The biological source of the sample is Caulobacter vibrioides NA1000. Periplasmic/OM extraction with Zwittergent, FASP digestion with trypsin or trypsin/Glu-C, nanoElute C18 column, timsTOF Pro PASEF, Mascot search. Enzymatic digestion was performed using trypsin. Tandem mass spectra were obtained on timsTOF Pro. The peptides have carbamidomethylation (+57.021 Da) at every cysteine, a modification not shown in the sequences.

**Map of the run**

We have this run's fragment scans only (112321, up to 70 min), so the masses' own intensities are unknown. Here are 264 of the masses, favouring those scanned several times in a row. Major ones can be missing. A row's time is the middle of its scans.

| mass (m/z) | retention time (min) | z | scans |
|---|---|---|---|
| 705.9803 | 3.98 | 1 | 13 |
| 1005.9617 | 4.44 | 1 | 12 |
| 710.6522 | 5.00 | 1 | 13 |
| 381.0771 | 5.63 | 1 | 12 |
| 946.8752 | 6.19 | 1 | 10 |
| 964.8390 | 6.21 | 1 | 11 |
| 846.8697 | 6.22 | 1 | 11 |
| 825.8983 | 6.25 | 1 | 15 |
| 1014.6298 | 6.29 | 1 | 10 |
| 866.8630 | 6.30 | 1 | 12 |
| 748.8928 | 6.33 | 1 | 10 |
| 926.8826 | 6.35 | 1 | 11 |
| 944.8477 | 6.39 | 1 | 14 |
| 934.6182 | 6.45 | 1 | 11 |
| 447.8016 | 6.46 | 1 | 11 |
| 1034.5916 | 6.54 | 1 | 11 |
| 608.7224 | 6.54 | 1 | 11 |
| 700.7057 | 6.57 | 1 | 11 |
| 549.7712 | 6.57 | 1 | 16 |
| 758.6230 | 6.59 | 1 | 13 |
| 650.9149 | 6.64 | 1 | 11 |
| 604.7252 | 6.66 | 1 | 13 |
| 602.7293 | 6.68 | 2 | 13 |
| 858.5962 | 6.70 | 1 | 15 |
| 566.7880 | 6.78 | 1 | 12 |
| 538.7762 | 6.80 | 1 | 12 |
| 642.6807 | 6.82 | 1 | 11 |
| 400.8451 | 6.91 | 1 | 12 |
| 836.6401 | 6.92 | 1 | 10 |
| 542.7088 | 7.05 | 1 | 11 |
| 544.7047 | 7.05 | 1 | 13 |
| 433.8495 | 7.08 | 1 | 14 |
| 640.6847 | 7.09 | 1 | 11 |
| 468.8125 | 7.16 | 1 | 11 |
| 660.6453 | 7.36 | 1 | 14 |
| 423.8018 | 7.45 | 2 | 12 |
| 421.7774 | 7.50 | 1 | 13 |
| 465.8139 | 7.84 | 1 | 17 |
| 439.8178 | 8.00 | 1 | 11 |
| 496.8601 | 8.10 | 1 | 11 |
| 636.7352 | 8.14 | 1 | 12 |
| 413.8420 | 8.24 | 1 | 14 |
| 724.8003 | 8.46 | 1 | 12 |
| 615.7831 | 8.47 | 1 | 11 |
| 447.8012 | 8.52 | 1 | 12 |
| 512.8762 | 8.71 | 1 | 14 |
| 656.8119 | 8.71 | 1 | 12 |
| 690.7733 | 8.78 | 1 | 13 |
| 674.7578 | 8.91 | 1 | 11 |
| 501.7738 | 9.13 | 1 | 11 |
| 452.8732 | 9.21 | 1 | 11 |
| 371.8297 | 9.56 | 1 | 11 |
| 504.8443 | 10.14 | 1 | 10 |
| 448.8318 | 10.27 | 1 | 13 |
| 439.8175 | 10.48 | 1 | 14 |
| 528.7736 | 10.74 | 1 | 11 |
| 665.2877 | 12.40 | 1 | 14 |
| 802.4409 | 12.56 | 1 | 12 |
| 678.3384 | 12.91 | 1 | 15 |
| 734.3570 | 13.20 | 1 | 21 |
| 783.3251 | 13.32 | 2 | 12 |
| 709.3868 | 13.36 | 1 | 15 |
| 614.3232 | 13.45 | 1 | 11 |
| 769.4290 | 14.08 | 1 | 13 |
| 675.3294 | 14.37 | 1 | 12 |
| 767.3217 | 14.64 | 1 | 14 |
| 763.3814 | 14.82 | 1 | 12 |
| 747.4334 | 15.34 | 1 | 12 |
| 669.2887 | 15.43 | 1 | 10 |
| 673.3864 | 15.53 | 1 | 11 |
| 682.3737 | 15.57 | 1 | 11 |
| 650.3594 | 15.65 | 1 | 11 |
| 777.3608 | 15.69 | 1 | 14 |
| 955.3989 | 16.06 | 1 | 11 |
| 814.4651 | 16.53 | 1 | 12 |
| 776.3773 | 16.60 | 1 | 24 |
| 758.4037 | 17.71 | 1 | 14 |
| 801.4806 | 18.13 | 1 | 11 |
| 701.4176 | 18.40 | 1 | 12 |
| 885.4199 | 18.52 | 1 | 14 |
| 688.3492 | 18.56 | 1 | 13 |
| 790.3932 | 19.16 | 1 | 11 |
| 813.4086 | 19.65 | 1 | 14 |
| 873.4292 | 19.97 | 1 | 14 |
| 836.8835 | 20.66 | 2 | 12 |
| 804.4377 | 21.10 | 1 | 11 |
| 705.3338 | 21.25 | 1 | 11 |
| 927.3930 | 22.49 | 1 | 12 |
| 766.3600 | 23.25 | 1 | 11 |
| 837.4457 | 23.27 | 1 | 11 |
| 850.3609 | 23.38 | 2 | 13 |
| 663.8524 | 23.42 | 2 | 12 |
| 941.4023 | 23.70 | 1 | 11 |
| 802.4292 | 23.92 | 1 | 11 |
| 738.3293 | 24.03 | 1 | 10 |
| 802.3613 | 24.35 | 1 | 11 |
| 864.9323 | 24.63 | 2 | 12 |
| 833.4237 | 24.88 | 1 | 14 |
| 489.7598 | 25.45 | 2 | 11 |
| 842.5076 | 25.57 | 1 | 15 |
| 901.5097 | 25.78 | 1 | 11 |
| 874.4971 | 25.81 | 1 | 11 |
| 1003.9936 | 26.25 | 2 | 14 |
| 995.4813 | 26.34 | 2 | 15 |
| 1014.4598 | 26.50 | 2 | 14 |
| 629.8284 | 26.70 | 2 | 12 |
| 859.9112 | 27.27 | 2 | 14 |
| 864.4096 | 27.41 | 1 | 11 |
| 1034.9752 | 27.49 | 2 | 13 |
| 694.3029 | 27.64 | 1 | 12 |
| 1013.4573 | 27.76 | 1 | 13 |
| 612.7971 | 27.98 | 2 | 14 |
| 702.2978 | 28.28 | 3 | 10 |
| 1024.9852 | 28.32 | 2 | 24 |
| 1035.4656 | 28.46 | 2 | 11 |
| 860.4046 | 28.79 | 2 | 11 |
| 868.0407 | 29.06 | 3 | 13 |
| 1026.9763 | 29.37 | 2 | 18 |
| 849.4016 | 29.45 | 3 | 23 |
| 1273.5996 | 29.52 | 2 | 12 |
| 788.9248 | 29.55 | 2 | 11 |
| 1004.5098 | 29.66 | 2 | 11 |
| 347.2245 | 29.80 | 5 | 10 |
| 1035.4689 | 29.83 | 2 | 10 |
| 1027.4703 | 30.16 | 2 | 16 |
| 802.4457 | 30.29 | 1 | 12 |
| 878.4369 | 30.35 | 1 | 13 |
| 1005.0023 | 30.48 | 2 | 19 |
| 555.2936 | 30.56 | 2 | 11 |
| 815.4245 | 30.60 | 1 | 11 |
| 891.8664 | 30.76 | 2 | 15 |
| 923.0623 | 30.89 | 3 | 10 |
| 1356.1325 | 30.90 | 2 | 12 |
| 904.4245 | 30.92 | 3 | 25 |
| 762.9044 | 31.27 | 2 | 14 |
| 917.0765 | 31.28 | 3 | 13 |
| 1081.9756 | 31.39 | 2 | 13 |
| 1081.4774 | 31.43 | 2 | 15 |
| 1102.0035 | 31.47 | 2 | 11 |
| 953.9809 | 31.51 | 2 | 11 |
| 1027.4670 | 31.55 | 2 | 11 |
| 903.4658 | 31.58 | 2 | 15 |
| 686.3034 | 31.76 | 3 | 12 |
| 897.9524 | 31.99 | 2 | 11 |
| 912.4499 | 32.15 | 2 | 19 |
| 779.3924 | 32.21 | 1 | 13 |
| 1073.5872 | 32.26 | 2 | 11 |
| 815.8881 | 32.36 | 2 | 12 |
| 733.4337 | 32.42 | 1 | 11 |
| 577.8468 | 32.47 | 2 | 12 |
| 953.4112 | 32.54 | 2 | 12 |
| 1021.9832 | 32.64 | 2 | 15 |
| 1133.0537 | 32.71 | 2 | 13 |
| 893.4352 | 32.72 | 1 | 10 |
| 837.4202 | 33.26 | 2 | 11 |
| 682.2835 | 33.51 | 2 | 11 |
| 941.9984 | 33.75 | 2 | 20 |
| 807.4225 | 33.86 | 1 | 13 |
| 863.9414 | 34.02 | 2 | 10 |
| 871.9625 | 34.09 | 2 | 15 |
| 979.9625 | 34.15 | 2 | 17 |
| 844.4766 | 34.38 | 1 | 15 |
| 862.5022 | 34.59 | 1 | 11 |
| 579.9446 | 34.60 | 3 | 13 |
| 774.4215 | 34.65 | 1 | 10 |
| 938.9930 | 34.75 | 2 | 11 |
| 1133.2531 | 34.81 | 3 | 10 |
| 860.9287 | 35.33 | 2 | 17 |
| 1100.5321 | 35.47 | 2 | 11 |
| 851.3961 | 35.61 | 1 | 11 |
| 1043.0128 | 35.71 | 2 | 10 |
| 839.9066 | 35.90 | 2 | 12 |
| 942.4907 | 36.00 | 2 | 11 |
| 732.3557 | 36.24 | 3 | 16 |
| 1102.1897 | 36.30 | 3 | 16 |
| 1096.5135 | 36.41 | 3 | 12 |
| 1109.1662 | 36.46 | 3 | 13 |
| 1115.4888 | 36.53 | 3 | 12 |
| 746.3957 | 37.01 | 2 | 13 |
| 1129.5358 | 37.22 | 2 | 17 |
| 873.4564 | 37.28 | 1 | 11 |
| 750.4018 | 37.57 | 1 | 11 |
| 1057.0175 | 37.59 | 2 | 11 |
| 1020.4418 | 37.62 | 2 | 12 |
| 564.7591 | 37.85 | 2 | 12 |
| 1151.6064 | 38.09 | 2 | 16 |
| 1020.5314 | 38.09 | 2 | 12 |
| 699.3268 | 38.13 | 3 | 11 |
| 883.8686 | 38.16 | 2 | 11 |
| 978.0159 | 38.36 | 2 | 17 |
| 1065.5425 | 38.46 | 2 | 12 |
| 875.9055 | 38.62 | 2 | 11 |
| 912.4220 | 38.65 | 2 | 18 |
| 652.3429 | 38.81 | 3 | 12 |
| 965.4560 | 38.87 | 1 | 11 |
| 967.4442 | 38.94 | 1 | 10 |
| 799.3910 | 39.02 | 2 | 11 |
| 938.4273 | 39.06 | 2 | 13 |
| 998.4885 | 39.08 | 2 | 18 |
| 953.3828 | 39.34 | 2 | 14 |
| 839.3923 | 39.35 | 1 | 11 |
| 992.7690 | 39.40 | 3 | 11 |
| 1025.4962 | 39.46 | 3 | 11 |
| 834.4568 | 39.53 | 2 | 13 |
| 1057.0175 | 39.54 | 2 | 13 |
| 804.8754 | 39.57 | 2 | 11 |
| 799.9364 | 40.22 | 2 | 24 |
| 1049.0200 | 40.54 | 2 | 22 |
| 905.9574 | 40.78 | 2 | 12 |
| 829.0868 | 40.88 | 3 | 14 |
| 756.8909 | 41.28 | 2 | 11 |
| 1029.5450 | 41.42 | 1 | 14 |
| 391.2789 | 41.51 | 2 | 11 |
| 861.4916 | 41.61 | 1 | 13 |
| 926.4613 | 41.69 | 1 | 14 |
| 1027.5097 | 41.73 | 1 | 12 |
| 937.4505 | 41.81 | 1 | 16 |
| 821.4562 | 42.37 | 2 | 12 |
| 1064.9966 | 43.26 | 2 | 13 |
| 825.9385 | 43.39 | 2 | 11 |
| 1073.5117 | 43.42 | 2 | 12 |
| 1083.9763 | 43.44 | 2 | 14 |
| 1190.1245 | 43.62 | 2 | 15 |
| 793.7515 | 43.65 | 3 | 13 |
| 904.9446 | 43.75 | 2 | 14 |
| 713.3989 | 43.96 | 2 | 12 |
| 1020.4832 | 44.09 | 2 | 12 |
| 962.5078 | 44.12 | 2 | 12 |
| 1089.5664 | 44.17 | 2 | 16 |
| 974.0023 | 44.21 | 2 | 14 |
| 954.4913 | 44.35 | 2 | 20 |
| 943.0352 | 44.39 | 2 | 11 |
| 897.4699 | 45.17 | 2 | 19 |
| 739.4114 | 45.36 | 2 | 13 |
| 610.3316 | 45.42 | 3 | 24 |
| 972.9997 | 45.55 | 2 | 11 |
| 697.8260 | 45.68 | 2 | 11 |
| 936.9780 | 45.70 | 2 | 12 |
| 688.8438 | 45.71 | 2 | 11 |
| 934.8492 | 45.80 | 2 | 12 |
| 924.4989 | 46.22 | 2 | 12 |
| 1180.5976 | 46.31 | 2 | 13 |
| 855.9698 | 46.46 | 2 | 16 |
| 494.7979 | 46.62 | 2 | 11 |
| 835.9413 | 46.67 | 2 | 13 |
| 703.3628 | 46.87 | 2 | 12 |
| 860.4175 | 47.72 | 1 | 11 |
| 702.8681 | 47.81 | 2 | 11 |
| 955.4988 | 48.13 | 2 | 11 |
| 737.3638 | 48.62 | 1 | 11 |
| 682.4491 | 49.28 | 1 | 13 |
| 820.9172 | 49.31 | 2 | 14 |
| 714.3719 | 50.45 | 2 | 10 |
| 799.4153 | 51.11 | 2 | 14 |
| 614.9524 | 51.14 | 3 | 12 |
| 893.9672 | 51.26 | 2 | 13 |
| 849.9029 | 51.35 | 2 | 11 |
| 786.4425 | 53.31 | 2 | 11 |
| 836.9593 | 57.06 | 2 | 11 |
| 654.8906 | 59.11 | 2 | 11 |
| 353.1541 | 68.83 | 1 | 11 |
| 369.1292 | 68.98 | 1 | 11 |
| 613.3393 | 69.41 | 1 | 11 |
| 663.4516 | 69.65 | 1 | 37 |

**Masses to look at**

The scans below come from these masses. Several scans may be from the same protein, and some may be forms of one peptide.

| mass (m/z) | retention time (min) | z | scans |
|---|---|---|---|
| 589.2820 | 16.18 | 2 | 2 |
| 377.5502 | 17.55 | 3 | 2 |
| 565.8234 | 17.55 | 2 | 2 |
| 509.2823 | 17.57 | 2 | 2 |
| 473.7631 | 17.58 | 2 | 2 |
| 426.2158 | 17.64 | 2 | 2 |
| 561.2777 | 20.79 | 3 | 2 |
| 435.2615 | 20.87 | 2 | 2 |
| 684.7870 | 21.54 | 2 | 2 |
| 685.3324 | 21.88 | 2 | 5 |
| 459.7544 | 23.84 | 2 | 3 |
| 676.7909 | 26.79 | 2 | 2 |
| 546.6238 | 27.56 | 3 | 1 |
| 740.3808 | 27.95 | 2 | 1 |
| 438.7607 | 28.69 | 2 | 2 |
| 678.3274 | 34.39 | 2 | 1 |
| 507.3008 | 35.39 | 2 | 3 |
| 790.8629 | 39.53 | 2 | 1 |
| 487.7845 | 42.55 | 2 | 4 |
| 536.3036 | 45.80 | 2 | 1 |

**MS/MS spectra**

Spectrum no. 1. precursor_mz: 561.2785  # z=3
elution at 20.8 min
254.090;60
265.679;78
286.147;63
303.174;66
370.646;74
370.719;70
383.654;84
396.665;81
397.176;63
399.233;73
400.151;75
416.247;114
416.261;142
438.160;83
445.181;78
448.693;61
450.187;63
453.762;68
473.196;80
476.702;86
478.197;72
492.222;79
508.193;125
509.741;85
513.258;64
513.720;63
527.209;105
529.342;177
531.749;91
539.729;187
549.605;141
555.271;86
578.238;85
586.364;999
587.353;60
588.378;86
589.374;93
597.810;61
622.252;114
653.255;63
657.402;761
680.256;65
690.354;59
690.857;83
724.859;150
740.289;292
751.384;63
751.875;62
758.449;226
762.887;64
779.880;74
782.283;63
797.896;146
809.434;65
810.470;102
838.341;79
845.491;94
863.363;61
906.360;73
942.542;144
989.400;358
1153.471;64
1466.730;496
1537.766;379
Peak annotations: [(303.174, "y2 +QR"), (416.261, "y3 +I"), (529.342, "y4 +L"), (586.364, "y5 +G"), (657.402, "y6 +A"), (758.449, "y7 +T"), (845.491, "y8 +S"), (942.542, "y9 +P"), (597.810, "y11++ +HD"), (690.354, "y13++ +GQ"), (1466.730, "y14 +S"), (1537.766, "y15 +A"), (513.258, "y15+++"), (797.896, "y16++ +G"), (740.289, "b8"), (370.646, "b8++"), (1153.471, "b13"), (286.147, "y2-NH3"), (399.233, "y3-NH3"), (370.719, "y7-H2O++"), (724.859, "y14-H2O++"), (906.360, "b10-H2O"), (539.729, "b12-H2O++"), (555.271, "prec-H2O+++"), (690.857, "y13++ isotope")]
Peptide matches:
1) SGASGQHDPSTAGLIQR, probability 99%
From: Glucose-6-phosphate isomerase (pgi, B8GY92)

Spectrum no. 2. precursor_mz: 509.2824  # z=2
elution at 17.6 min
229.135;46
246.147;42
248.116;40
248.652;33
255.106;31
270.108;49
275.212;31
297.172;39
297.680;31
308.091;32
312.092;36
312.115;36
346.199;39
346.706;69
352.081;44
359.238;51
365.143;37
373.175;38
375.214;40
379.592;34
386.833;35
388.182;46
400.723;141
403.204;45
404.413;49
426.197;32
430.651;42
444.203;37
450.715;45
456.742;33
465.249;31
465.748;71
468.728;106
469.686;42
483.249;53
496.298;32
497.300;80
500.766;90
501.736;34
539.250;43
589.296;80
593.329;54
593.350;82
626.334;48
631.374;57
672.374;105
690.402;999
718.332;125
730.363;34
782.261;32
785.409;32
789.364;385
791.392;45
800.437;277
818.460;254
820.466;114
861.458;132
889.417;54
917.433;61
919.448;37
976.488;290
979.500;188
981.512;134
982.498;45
Peak annotations: [(359.238, "y3 +ALR"), (496.298, "y4 +H"), (248.652, "y4++"), (593.350, "y5 +P"), (690.402, "y6 +P"), (818.460, "y7 +Q"), (730.363, "b7"), (465.249, "y8-NH3++"), (500.766, "prec-NH3++"), (403.204, "internal-PPHA")]
Peptide matches:
1) AQQPPHALR, probability 99%
From: 3-hydroxybutyryl-CoA dehydratase (CCNA_02658, A0A0H3CCN9)

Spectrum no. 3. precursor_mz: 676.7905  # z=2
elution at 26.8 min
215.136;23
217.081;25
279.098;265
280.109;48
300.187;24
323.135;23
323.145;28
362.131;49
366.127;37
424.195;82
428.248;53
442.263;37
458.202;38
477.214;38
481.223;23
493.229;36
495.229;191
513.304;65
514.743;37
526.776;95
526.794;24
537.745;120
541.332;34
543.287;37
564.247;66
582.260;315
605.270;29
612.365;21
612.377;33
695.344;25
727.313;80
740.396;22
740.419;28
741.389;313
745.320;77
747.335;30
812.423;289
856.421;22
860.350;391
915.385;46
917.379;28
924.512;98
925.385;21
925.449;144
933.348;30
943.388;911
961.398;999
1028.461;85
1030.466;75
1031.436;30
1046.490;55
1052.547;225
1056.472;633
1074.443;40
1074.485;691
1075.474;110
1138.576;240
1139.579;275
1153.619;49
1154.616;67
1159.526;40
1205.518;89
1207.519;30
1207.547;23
Peak annotations: [(279.098, "y2 +ME"), (493.229, "y4 +TL"), (323.145, "b3 +HGQ"), (424.195, "b4 +T"), (495.229, "b5 +A"), (582.260, "b6 +S"), (745.320, "b7 +Y"), (860.350, "b8 +D"), (961.398, "b9 +T"), (1074.485, "b10 +L"), (537.745, "b10++"), (1205.518, "b11 +M"), (477.214, "b5-H2O"), (564.247, "b6-H2O"), (727.313, "b7-H2O"), (943.388, "b9-H2O"), (1056.472, "b10-H2O"), (1046.490, "a10"), (215.136, "internal-TL"), (217.081, "internal-DT"), (366.127, "internal-SYD")]
Peptide matches:
1) HGQTASYDTLME, probability 99%
From: 3-hydroxybutyryl-CoA dehydratase (CCNA_02658, A0A0H3CCN9)

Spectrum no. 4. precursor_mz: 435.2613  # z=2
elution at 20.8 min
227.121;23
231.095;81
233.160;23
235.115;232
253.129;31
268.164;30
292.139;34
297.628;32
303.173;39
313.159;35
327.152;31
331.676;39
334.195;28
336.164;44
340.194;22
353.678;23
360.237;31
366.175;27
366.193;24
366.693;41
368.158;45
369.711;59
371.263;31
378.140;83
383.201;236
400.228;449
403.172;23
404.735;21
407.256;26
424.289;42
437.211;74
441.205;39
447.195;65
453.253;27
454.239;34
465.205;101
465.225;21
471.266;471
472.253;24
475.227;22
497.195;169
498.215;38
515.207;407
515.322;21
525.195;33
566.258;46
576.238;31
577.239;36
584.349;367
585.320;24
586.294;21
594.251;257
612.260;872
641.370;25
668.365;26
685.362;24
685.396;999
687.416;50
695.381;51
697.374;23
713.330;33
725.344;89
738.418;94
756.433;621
Peak annotations: [(303.173, "y2 +QR"), (400.228, "y3 +P"), (471.266, "y4 +A"), (584.349, "y5 +L"), (685.396, "y6 +T"), (756.433, "y7 +A"), (383.201, "y3-NH3"), (453.253, "y4-H2O"), (454.239, "y4-NH3"), (668.365, "y6-NH3"), (334.195, "y6-H2O++"), (738.418, "y7-H2O"), (369.711, "y7-H2O++"), (268.164, "b3-H2O")]
Peptide matches:
1) IATLAPQR, probability 99%
From: Glucose-6-phosphate isomerase (pgi, B8GY92)

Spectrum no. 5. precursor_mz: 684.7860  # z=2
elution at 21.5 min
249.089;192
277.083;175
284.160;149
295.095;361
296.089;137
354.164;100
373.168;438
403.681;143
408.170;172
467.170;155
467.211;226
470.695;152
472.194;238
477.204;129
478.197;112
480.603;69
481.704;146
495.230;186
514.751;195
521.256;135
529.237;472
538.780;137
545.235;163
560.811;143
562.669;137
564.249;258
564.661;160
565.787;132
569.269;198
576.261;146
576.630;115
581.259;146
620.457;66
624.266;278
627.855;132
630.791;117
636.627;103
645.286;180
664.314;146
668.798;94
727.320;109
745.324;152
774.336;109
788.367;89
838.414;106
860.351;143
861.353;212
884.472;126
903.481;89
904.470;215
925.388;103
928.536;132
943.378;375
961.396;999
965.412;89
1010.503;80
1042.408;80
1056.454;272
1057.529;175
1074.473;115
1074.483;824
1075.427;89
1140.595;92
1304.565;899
Compared with scan 3, this peptide measures about 15.99 Da heavier. Recurring here: scan 3's b5, b7, b8, b9 and b10. Shifted by that mass: that scan's y2 to 295.095.
Peak annotations: [(295.095, "y2 +M(+15.99)E"), (495.230, "b5"), (745.324, "b7 +SY"), (373.168, "b7++"), (860.351, "b8 +D"), (961.396, "b9 +T"), (1074.483, "b10 +L"), (277.083, "y2-H2O"), (564.249, "b6-H2O"), (727.320, "b7-H2O"), (472.194, "b9-H2O++"), (529.237, "b10-NH3++"), (477.204, "internal-DTLM(+15.99)")]
Peptide matches:
1) HGQTASYDTLM(+15.99)E, probability 70%
2) something unlisted, probability 30%
From: 3-hydroxybutyryl-CoA dehydratase (CCNA_02658, A0A0H3CCN9), if the peptide is right

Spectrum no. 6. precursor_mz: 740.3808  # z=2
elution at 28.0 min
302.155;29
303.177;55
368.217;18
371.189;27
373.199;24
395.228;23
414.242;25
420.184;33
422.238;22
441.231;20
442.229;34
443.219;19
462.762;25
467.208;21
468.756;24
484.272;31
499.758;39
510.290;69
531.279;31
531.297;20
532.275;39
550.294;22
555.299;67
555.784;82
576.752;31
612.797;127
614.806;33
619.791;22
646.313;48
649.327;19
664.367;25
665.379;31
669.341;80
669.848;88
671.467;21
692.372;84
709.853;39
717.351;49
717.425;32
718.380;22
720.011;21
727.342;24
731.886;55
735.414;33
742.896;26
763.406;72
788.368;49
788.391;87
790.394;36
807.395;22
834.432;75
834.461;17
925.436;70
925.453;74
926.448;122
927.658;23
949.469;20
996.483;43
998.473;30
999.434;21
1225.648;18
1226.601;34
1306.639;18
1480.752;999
Peak annotations: [(303.177, "y3 +GAR"), (531.297, "y5 +VE"), (646.313, "y6 +D"), (717.351, "y7 +A"), (788.391, "y8 +A"), (925.453, "y9 +H"), (996.483, "y10 +A"), (612.797, "y12++ +DL"), (669.341, "y13++ +L"), (371.189, "b4"), (484.272, "b5 +L"), (692.372, "b7 +AH"), (763.406, "b8 +A"), (834.461, "b9 +A"), (949.469, "b10 +D"), (373.199, "b8-H2O++"), (735.414, "a8"), (669.848, "y13++ isotope")]
Peptide matches:
1) AALDLAHAADVEGAR, probability 99%
From: Glucose-6-phosphate isomerase (pgi, B8GY92)

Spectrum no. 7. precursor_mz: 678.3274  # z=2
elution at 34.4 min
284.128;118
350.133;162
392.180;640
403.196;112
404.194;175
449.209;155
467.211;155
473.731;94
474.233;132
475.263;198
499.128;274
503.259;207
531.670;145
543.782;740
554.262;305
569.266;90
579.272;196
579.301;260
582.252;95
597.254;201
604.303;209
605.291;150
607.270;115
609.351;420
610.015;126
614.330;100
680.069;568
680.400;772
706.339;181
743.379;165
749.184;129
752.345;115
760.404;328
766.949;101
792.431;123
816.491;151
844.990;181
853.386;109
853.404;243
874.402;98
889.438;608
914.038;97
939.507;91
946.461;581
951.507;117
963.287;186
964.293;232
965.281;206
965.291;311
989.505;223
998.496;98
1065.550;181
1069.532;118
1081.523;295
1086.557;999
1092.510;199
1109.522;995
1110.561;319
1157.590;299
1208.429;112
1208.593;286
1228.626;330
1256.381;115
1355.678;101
Peak annotations: [(467.211, "y4"), (752.345, "y7 +GVE"), (853.386, "y8 +T"), (404.194, "b4"), (503.259, "b5 +V"), (604.303, "b6 +T"), (760.404, "b8 +GV"), (889.438, "b9 +E"), (946.461, "b10 +G"), (1109.522, "b11 +Y"), (1208.593, "b12 +V"), (392.180, "y3-H2O"), (743.379, "b8-NH3"), (1092.510, "b11-NH3"), (475.263, "a5"), (1081.523, "a11"), (350.133, "internal-EGY")]
Peptide matches:
1) FAGQVTGVEGYVE, probability 99%
From: Methylenetetrahydrofolate--tRNA-(uracil-5-)-methyltransferase TrmFO (trmFO, Q9A566)

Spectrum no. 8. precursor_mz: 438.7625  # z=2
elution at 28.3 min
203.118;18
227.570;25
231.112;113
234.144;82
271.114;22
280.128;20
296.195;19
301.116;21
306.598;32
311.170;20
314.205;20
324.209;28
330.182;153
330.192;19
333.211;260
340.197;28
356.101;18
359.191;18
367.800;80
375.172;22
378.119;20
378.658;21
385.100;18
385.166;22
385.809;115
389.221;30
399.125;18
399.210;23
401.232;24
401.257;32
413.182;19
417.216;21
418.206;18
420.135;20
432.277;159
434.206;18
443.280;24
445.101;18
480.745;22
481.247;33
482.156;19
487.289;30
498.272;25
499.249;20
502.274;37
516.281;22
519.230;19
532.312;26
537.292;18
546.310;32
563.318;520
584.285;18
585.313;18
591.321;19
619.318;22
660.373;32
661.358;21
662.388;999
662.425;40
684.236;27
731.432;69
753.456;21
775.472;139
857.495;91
Peak annotations: [(234.144, "y2 +SK"), (333.211, "y3 +V"), (432.277, "y4 +V"), (563.318, "y5 +M"), (662.388, "y6 +V"), (775.472, "y7 +L"), (314.205, "b3 +TLV"), (296.195, "b3-H2O"), (330.182, "internal-VMV"), (417.216, "internal-MVVS")]
Peptide matches:
1) TLVMVVSK, probability 99%
From: Glucose-6-phosphate isomerase (pgi, B8GY92)

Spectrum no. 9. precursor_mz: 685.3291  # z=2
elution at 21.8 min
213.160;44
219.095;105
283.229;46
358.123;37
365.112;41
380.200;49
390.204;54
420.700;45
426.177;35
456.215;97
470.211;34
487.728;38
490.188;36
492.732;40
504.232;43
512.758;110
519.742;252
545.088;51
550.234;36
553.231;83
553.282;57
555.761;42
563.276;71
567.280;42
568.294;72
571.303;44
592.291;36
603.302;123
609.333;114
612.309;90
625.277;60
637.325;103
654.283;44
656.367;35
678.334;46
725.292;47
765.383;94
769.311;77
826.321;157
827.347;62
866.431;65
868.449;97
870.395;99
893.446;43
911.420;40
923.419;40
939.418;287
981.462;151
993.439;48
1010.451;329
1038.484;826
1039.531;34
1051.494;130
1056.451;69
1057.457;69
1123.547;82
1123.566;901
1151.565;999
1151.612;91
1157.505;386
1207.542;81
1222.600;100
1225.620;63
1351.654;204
Peak annotations: [(219.095, "y2 +AE"), (504.232, "y5 +DGL"), (870.395, "y8 +HQT"), (1056.451, "y10 +DA"), (1157.505, "y11 +T"), (213.160, "b2 +VI"), (637.325, "b6"), (765.383, "b7 +Q"), (866.431, "b8 +T"), (981.462, "b9 +D"), (1038.484, "b10 +G"), (519.742, "b10++"), (1151.565, "b11 +L"), (1222.600, "b12 +A"), (923.419, "y9-H2O"), (567.280, "b11-H2O++"), (603.302, "b12-NH3++"), (609.333, "a6"), (1123.566, "a11"), (1057.457, "y10 isotope")]
Peptide matches:
1) VITDAHQTDGLAE, probability 99%
From: Methylenetetrahydrofolate--tRNA-(uracil-5-)-methyltransferase TrmFO (trmFO, Q9A566)

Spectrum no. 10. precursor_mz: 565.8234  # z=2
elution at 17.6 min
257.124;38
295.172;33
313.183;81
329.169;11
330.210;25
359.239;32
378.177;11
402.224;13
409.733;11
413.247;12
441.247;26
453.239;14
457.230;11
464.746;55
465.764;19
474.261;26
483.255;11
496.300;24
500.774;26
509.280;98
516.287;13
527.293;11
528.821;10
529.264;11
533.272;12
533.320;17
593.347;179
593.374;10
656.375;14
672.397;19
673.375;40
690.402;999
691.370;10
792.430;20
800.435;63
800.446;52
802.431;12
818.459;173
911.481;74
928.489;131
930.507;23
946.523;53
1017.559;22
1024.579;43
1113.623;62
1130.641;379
Relative to scan 2, this peptide measures about 113.08 Da heavier. The peaks in common include scan 2's y3, y4, y5, y6 and y7.
Peak annotations: [(359.239, "y3 +ALR"), (496.300, "y4 +H"), (593.347, "y5 +P"), (690.402, "y6 +P"), (818.459, "y7 +Q"), (409.733, "y7++"), (946.523, "y8 +Q"), (1017.559, "y9 +A"), (509.280, "y9++"), (313.183, "b3 +IAQ"), (441.247, "b4 +Q"), (673.375, "y6-NH3"), (500.774, "y9-NH3++"), (295.172, "b3-H2O"), (413.247, "a4"), (1130.641, "prec"), (257.124, "internal-QQ"), (516.287, "internal-PPHAL")]
Peptide matches:
1) IAQQPPHALR, probability 99%
From: 3-hydroxybutyryl-CoA dehydratase (CCNA_02658, A0A0H3CCN9)

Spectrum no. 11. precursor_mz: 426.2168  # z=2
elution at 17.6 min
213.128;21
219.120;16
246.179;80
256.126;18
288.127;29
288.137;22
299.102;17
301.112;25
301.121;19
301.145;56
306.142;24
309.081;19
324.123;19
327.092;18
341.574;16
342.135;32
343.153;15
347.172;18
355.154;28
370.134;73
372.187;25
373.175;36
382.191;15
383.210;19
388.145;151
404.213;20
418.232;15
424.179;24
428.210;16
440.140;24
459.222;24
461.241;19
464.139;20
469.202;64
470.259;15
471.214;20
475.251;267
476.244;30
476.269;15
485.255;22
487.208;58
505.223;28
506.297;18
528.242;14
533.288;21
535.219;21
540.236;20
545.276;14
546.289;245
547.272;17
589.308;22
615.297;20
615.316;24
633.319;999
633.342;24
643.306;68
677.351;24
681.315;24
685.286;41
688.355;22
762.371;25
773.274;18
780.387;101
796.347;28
Peak annotations: [(246.179, "y2 +VK"), (418.232, "y4 +GD"), (475.251, "y5 +G"), (546.289, "y6 +A"), (633.319, "y7 +S"), (780.387, "y8 +F"), (306.142, "b3 +AFS"), (615.316, "y7-H2O"), (762.371, "y8-H2O"), (382.191, "y8-NH3++"), (288.137, "b3-H2O"), (301.112, "internal-AGGD")]
Peptide matches:
1) AFSAGGDVK, probability 99%
From: 3-hydroxybutyryl-CoA dehydratase (CCNA_02658, A0A0H3CCN9)

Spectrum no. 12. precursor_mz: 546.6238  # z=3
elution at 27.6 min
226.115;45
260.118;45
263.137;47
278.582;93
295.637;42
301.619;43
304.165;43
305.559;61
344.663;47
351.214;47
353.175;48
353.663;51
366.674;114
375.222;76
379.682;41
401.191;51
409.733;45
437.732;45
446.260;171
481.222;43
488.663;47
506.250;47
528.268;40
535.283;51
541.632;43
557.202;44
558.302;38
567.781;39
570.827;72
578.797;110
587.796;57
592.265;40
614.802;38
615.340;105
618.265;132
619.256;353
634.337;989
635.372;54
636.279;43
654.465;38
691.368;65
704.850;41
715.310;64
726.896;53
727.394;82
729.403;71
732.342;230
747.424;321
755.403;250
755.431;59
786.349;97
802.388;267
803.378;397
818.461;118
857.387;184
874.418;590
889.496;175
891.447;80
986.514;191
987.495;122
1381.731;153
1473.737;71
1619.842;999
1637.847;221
Peak annotations: [(375.222, "y3 +LDK"), (446.260, "y4 +A"), (634.337, "y6 +ST"), (747.424, "y7 +I"), (818.461, "y8 +A"), (409.733, "y8++"), (889.496, "y9 +A"), (1381.731, "y13"), (691.368, "y13++"), (726.896, "y14++ +A"), (755.403, "y15++ +G"), (636.279, "b6"), (891.447, "b9 +LAA"), (729.403, "y7-H2O"), (481.222, "b5-H2O"), (618.265, "b6-H2O"), (619.256, "b6-NH3"), (732.342, "b7-NH3"), (366.674, "b7-NH3++"), (802.388, "b8-H2O"), (803.378, "b8-NH3"), (874.418, "b9-NH3"), (986.514, "b10-H2O"), (987.495, "b10-NH3"), (587.796, "b12-H2O++"), (1473.737, "b15-H2O"), (1637.847, "prec"), (727.394, "y14++ isotope")]
Peptide matches:
1) QGANQHLAAISTALDK, probability 99%
From: Glucose-6-phosphate isomerase (pgi, B8GY92)

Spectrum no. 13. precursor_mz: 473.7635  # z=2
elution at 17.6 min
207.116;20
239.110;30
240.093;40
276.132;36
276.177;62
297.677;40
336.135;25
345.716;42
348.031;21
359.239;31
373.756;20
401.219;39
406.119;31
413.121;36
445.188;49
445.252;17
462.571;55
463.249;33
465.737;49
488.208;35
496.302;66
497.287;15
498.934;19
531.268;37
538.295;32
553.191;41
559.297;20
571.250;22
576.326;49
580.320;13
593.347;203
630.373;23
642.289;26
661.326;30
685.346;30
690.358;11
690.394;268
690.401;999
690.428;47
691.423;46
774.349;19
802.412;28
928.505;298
Against scan 2, this peptide measures about 71.04 Da lighter. The peaks in common include that scan's y3, y4, y5 and y6.
Peak annotations: [(359.239, "y3 +ALR"), (496.302, "y4 +H"), (593.347, "y5 +P"), (690.401, "y6 +P"), (576.326, "y5-NH3"), (401.219, "y7-NH3++"), (239.110, "b2-H2O"), (642.289, "b6-NH3")]
Peptide matches:
1) QQPPHALR, probability 98%
From: 3-hydroxybutyryl-CoA dehydratase (CCNA_02658, A0A0H3CCN9)

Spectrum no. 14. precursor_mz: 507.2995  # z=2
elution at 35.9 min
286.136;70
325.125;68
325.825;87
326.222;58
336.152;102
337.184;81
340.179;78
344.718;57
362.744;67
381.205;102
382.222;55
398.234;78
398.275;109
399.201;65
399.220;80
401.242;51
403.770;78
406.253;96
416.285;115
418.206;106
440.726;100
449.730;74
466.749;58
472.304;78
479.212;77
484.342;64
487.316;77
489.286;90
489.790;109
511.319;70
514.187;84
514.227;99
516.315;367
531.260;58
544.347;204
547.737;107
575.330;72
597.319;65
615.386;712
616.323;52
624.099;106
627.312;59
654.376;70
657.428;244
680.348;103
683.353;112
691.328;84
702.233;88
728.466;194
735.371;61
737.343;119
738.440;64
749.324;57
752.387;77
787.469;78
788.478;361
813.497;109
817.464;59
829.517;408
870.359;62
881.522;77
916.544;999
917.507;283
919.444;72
Peak annotations: [(516.315, "y4"), (615.386, "y5 +V"), (728.466, "y6 +L"), (829.517, "y7 +T"), (916.544, "y8 +S"), (286.136, "b3 +PST"), (399.220, "b4 +L"), (406.253, "y7-H2O++"), (401.242, "internal-STLV")]
Peptide matches:
1) PSTLVLLDR, probability 99%
From: Glucose-6-phosphate isomerase (pgi, B8GY92)

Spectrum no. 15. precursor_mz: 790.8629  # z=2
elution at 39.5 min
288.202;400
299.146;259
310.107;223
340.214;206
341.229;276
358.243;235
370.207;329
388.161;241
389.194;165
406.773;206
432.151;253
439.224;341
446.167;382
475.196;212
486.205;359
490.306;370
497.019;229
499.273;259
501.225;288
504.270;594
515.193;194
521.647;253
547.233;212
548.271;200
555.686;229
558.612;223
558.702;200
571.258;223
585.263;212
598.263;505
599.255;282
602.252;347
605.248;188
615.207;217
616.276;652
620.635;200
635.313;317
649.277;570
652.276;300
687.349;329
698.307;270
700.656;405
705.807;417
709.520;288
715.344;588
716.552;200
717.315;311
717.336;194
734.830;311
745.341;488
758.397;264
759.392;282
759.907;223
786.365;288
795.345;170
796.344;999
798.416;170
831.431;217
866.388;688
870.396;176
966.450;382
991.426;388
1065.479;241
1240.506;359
Peak annotations: [(288.202, "y2 +IR"), (504.270, "y4 +TD"), (635.313, "y5 +M"), (795.345, "y6 +C"), (866.388, "y7 +A"), (1240.506, "y10 +CDV"), (649.277, "y11++ +G"), (705.807, "y12++ +L"), (616.276, "b6"), (715.344, "b7 +V"), (598.263, "b6-H2O"), (687.349, "a7"), (388.161, "internal-GLGC"), (432.151, "internal-GCDV"), (446.167, "internal-LGCD")]
Peptide matches:
1) IGLGCDVACMTDIR, probability 99%
From: 3-hydroxybutyryl-CoA dehydratase (CCNA_02658, A0A0H3CCN9)

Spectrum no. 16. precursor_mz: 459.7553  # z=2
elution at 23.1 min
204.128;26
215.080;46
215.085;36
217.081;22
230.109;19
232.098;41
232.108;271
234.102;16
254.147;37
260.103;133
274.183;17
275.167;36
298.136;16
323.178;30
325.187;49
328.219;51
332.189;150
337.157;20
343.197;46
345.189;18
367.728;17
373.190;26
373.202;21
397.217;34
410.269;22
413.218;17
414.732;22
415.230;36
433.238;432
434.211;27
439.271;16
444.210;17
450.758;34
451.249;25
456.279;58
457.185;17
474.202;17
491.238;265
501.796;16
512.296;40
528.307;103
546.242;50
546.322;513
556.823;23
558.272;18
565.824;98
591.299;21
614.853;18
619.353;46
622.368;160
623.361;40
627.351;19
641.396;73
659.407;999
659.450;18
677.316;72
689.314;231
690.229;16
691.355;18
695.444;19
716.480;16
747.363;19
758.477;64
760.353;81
Peak annotations: [(275.167, "y3 +AGK"), (332.189, "y4 +G"), (433.238, "y5 +T"), (546.322, "y6 +L"), (659.407, "y7 +I"), (758.477, "y8 +V"), (260.103, "b2 +CV"), (373.190, "b3 +I"), (415.230, "y5-H2O"), (528.307, "y6-H2O"), (641.396, "y7-H2O"), (232.108, "a2"), (345.189, "a3"), (450.758, "prec-H2O++"), (451.249, "prec-NH3++"), (328.219, "internal-ILT"), (343.197, "internal-LTGA")]
Peptide matches:
1) CVILTGAGK, probability 99%
From: 3-hydroxybutyryl-CoA dehydratase (CCNA_02658, A0A0H3CCN9)

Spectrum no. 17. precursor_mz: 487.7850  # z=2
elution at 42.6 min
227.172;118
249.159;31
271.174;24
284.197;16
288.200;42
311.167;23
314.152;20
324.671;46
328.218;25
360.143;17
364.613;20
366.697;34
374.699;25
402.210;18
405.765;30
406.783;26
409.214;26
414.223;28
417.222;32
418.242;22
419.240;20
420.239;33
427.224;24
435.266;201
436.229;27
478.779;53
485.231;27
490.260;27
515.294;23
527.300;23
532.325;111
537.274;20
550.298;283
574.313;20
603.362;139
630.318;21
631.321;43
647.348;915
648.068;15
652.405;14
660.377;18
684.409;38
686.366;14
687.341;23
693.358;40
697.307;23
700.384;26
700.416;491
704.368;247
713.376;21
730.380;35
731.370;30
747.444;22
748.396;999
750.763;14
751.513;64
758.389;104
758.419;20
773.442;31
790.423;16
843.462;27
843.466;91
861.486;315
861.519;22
Peak annotations: [(288.200, "y2 +LR"), (435.266, "y3 +F"), (550.298, "y4 +D"), (647.348, "y5 +P"), (748.396, "y6 +T"), (374.699, "y6++"), (861.486, "y7 +L"), (227.172, "b2 +IL"), (328.218, "b3 +T"), (271.174, "y2-NH3"), (418.242, "y3-NH3"), (630.318, "y5-NH3"), (730.380, "y6-H2O"), (731.370, "y6-NH3"), (843.466, "y7-H2O"), (478.779, "prec-H2O++")]
Peptide matches:
1) ILTPDFLR, probability 99%
From: Lipoyl synthase (lipA, B8GW82)

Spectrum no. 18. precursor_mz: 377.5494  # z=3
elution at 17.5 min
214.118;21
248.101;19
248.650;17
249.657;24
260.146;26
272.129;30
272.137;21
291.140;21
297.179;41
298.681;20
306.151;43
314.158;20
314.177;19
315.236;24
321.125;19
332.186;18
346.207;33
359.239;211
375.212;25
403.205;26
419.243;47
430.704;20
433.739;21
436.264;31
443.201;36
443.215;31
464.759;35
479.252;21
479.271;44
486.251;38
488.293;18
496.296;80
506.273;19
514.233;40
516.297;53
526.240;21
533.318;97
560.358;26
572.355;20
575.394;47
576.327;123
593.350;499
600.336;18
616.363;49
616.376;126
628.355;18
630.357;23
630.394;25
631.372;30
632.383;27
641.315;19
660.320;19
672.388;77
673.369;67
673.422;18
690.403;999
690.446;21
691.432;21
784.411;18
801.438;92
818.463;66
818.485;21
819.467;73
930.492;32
Same neutral mass as scan 10, at another charge and at about the same time. Recurring here: scan 10's y3, y4, y5, y6 and y7.
Peak annotations: [(359.239, "y3 +ALR"), (496.296, "y4 +H"), (248.650, "y4++"), (593.350, "y5 +P"), (297.179, "y5++"), (690.403, "y6 +P"), (818.463, "y7 +Q"), (479.271, "y4-NH3"), (576.327, "y5-NH3"), (673.369, "y6-NH3"), (801.438, "y7-NH3"), (403.205, "internal-PPHA")]
Peptide matches:
1) IAQQPPHALR, probability 99%
From: 3-hydroxybutyryl-CoA dehydratase (CCNA_02658, A0A0H3CCN9)

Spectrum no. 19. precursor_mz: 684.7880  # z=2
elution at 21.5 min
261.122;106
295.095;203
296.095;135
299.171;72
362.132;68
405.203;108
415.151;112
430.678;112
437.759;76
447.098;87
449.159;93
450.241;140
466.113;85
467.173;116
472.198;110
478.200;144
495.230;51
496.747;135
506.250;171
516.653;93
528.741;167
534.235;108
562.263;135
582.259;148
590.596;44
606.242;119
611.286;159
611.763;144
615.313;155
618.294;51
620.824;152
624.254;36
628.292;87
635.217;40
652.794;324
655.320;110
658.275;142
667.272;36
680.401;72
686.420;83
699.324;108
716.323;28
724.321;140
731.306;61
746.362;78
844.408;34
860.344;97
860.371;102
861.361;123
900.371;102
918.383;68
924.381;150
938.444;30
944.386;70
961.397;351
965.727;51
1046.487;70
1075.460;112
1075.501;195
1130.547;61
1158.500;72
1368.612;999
Against scan 3, this peptide measures about 16.00 Da heavier. The peaks in common include that scan's b5, b6, b8 and b9. Shifted by that mass: scan 3's y2 to 295.095.
Peak annotations: [(295.095, "y2 +M(+15.99)E"), (624.254, "y5 +DTL"), (495.230, "b5"), (582.259, "b6 +S"), (860.344, "b8 +YD"), (430.678, "b8++"), (961.397, "b9 +T"), (606.242, "y5-H2O"), (478.200, "b5-NH3"), (944.386, "b9-NH3"), (472.198, "b9-H2O++"), (528.741, "b10-H2O++"), (467.173, "internal-SYDT")]
Peptide matches:
1) HGQTASYDTLM(+15.99)E, probability 99%
From: 3-hydroxybutyryl-CoA dehydratase (CCNA_02658, A0A0H3CCN9)

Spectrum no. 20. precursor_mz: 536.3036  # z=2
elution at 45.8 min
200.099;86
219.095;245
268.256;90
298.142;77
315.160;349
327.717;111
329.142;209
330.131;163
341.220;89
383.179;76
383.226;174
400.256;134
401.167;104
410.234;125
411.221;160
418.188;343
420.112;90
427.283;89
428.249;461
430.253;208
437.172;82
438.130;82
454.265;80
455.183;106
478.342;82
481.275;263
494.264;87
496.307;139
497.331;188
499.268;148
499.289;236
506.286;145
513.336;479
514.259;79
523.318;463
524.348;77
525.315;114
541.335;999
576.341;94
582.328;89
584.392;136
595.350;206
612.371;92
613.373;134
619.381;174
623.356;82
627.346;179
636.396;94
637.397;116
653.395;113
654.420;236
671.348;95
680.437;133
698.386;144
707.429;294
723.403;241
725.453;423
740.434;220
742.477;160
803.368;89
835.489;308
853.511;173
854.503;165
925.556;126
Peak annotations: [(219.095, "y2 +AE"), (418.188, "y4 +AQ"), (428.249, "b4"), (541.335, "b5 +L"), (654.420, "b6 +L"), (725.453, "b7 +A"), (853.511, "b8 +Q"), (329.142, "y3-H2O"), (330.131, "y3-NH3"), (401.167, "y4-NH3"), (514.259, "y5-NH3"), (627.346, "y6-NH3"), (410.234, "b4-H2O"), (411.221, "b4-NH3"), (523.318, "b5-H2O"), (636.396, "b6-H2O"), (637.397, "b6-NH3"), (835.489, "b8-H2O"), (400.256, "a4"), (513.336, "a5"), (341.220, "internal-NLL")]
Peptide matches:
1) LLSNLLAQAE, probability 98%
From: Glucose-6-phosphate isomerase (pgi, B8GY92)

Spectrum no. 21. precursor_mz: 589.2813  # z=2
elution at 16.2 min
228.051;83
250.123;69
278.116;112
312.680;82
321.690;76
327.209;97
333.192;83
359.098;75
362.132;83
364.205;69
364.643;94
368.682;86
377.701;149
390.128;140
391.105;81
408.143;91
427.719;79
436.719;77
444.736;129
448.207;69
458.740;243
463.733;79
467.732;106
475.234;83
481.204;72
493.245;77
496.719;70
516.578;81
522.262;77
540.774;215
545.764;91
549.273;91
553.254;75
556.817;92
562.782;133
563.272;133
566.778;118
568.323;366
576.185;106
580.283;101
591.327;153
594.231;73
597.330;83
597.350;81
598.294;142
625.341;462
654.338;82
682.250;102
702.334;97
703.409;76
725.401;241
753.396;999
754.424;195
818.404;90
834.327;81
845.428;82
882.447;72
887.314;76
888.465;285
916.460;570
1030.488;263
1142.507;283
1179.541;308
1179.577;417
Peak annotations: [(327.209, "b3 +VRA"), (568.323, "b6 +PGS"), (625.341, "b7 +G"), (753.396, "b8 +Q"), (916.460, "b9 +Y"), (458.740, "b9++"), (1030.488, "b10 +N"), (408.143, "y3-NH3"), (834.327, "y8-NH3"), (725.401, "a8"), (888.465, "a9"), (580.283, "prec-H2O++")]
Peptide matches:
1) VRAPGSGQYNE, probability 98%
From: Lipoyl synthase (lipA, B8GW82)

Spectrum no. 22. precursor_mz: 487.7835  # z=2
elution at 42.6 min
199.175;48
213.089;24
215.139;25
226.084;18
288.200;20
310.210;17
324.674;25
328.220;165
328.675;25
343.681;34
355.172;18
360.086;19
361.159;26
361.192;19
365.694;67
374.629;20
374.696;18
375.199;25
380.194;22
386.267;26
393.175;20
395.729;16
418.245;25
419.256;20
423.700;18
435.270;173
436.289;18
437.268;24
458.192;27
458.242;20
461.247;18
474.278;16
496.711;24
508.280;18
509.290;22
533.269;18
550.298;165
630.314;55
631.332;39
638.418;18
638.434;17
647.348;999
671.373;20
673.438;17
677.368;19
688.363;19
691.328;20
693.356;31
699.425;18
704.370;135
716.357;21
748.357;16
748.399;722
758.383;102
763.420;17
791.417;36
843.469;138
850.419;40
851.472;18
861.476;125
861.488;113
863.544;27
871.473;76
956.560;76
The same precursor as scan 17 and at about the same time. Shared peaks include that scan's b3, y2, y3, y4, y5, y6, y6++ and y7.
Peak annotations: [(288.200, "y2 +LR"), (435.270, "y3 +F"), (550.298, "y4 +D"), (647.348, "y5 +P"), (748.399, "y6 +T"), (374.696, "y6++"), (861.488, "y7 +L"), (328.220, "b3 +ILT"), (418.245, "y3-NH3"), (533.269, "y4-NH3"), (630.314, "y5-NH3"), (365.694, "y6-H2O++"), (843.469, "y7-H2O"), (310.210, "b3-H2O"), (215.139, "internal-LT")]
Peptide matches:
1) ILTPDFLR, probability 99%
From: Lipoyl synthase (lipA, B8GW82)

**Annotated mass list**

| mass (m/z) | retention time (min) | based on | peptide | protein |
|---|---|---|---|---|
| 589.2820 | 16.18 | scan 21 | VRAPGSGQYNE | lipA |
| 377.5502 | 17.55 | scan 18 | IAQQPPHALR | 3-hydroxybutyryl-CoA dehydratase (A0A0H3CCN9) |
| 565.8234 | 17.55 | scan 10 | IAQQPPHALR | 3-hydroxybutyryl-CoA dehydratase (A0A0H3CCN9) |
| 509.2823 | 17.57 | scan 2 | AQQPPHALR | 3-hydroxybutyryl-CoA dehydratase (A0A0H3CCN9) |
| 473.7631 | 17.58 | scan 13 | QQPPHALR | 3-hydroxybutyryl-CoA dehydratase (A0A0H3CCN9) |
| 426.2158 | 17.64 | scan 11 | AFSAGGDVK | 3-hydroxybutyryl-CoA dehydratase (A0A0H3CCN9) |
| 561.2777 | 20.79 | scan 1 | SGASGQHDPSTAGLIQR | pgi |
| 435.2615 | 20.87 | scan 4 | IATLAPQR | pgi |
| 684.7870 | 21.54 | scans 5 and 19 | HGQTASYDTLM(+15.99)E | 3-hydroxybutyryl-CoA dehydratase (A0A0H3CCN9) |
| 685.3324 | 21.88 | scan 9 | VITDAHQTDGLAE | trmFO |
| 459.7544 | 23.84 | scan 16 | CVILTGAGK | 3-hydroxybutyryl-CoA dehydratase (A0A0H3CCN9) |
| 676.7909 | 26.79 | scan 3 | HGQTASYDTLME | 3-hydroxybutyryl-CoA dehydratase (A0A0H3CCN9) |
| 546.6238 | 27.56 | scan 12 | QGANQHLAAISTALDK | pgi |
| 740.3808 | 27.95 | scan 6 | AALDLAHAADVEGAR | pgi |
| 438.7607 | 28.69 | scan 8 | TLVMVVSK | pgi |
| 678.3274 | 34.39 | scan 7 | FAGQVTGVEGYVE | trmFO |
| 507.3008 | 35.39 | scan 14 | PSTLVLLDR | pgi |
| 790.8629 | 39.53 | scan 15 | IGLGCDVACMTDIR | 3-hydroxybutyryl-CoA dehydratase (A0A0H3CCN9) |
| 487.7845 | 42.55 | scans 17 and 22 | ILTPDFLR | lipA |
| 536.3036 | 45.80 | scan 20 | LLSNLLAQAE | pgi |

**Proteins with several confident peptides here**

- Scans 1, 4, 6, 8, 12, 14 and 20: 7 peptides of Glucose-6-phosphate isomerase (pgi, B8GY92). These scans cover residues 60-74, 196-203, 228-243, 414-423, 448-455, 462-470 and 520-536 of its 539 residues.
- Scans 2, 3, 10, 11, 13, 15, 16, 18 and 19: 7 peptides of 3-hydroxybutyryl-CoA dehydratase (CCNA_02658, A0A0H3CCN9). These scans cover residues 50-67, 114-127, 204-213 and 221-232 of its 265 residues. Scan 5 may belong here too.
- Scans 7 and 9: 2 peptides of Methylenetetrahydrofolate--tRNA-(uracil-5-)-methyltransferase TrmFO (trmFO, Q9A566). These scans cover residues 47-59 and 360-372 of its 474 residues.
- Scans 17, 21 and 22: 2 peptides of Lipoyl synthase (lipA, B8GW82). These scans cover residues 40-50 and 163-170 of its 325 residues.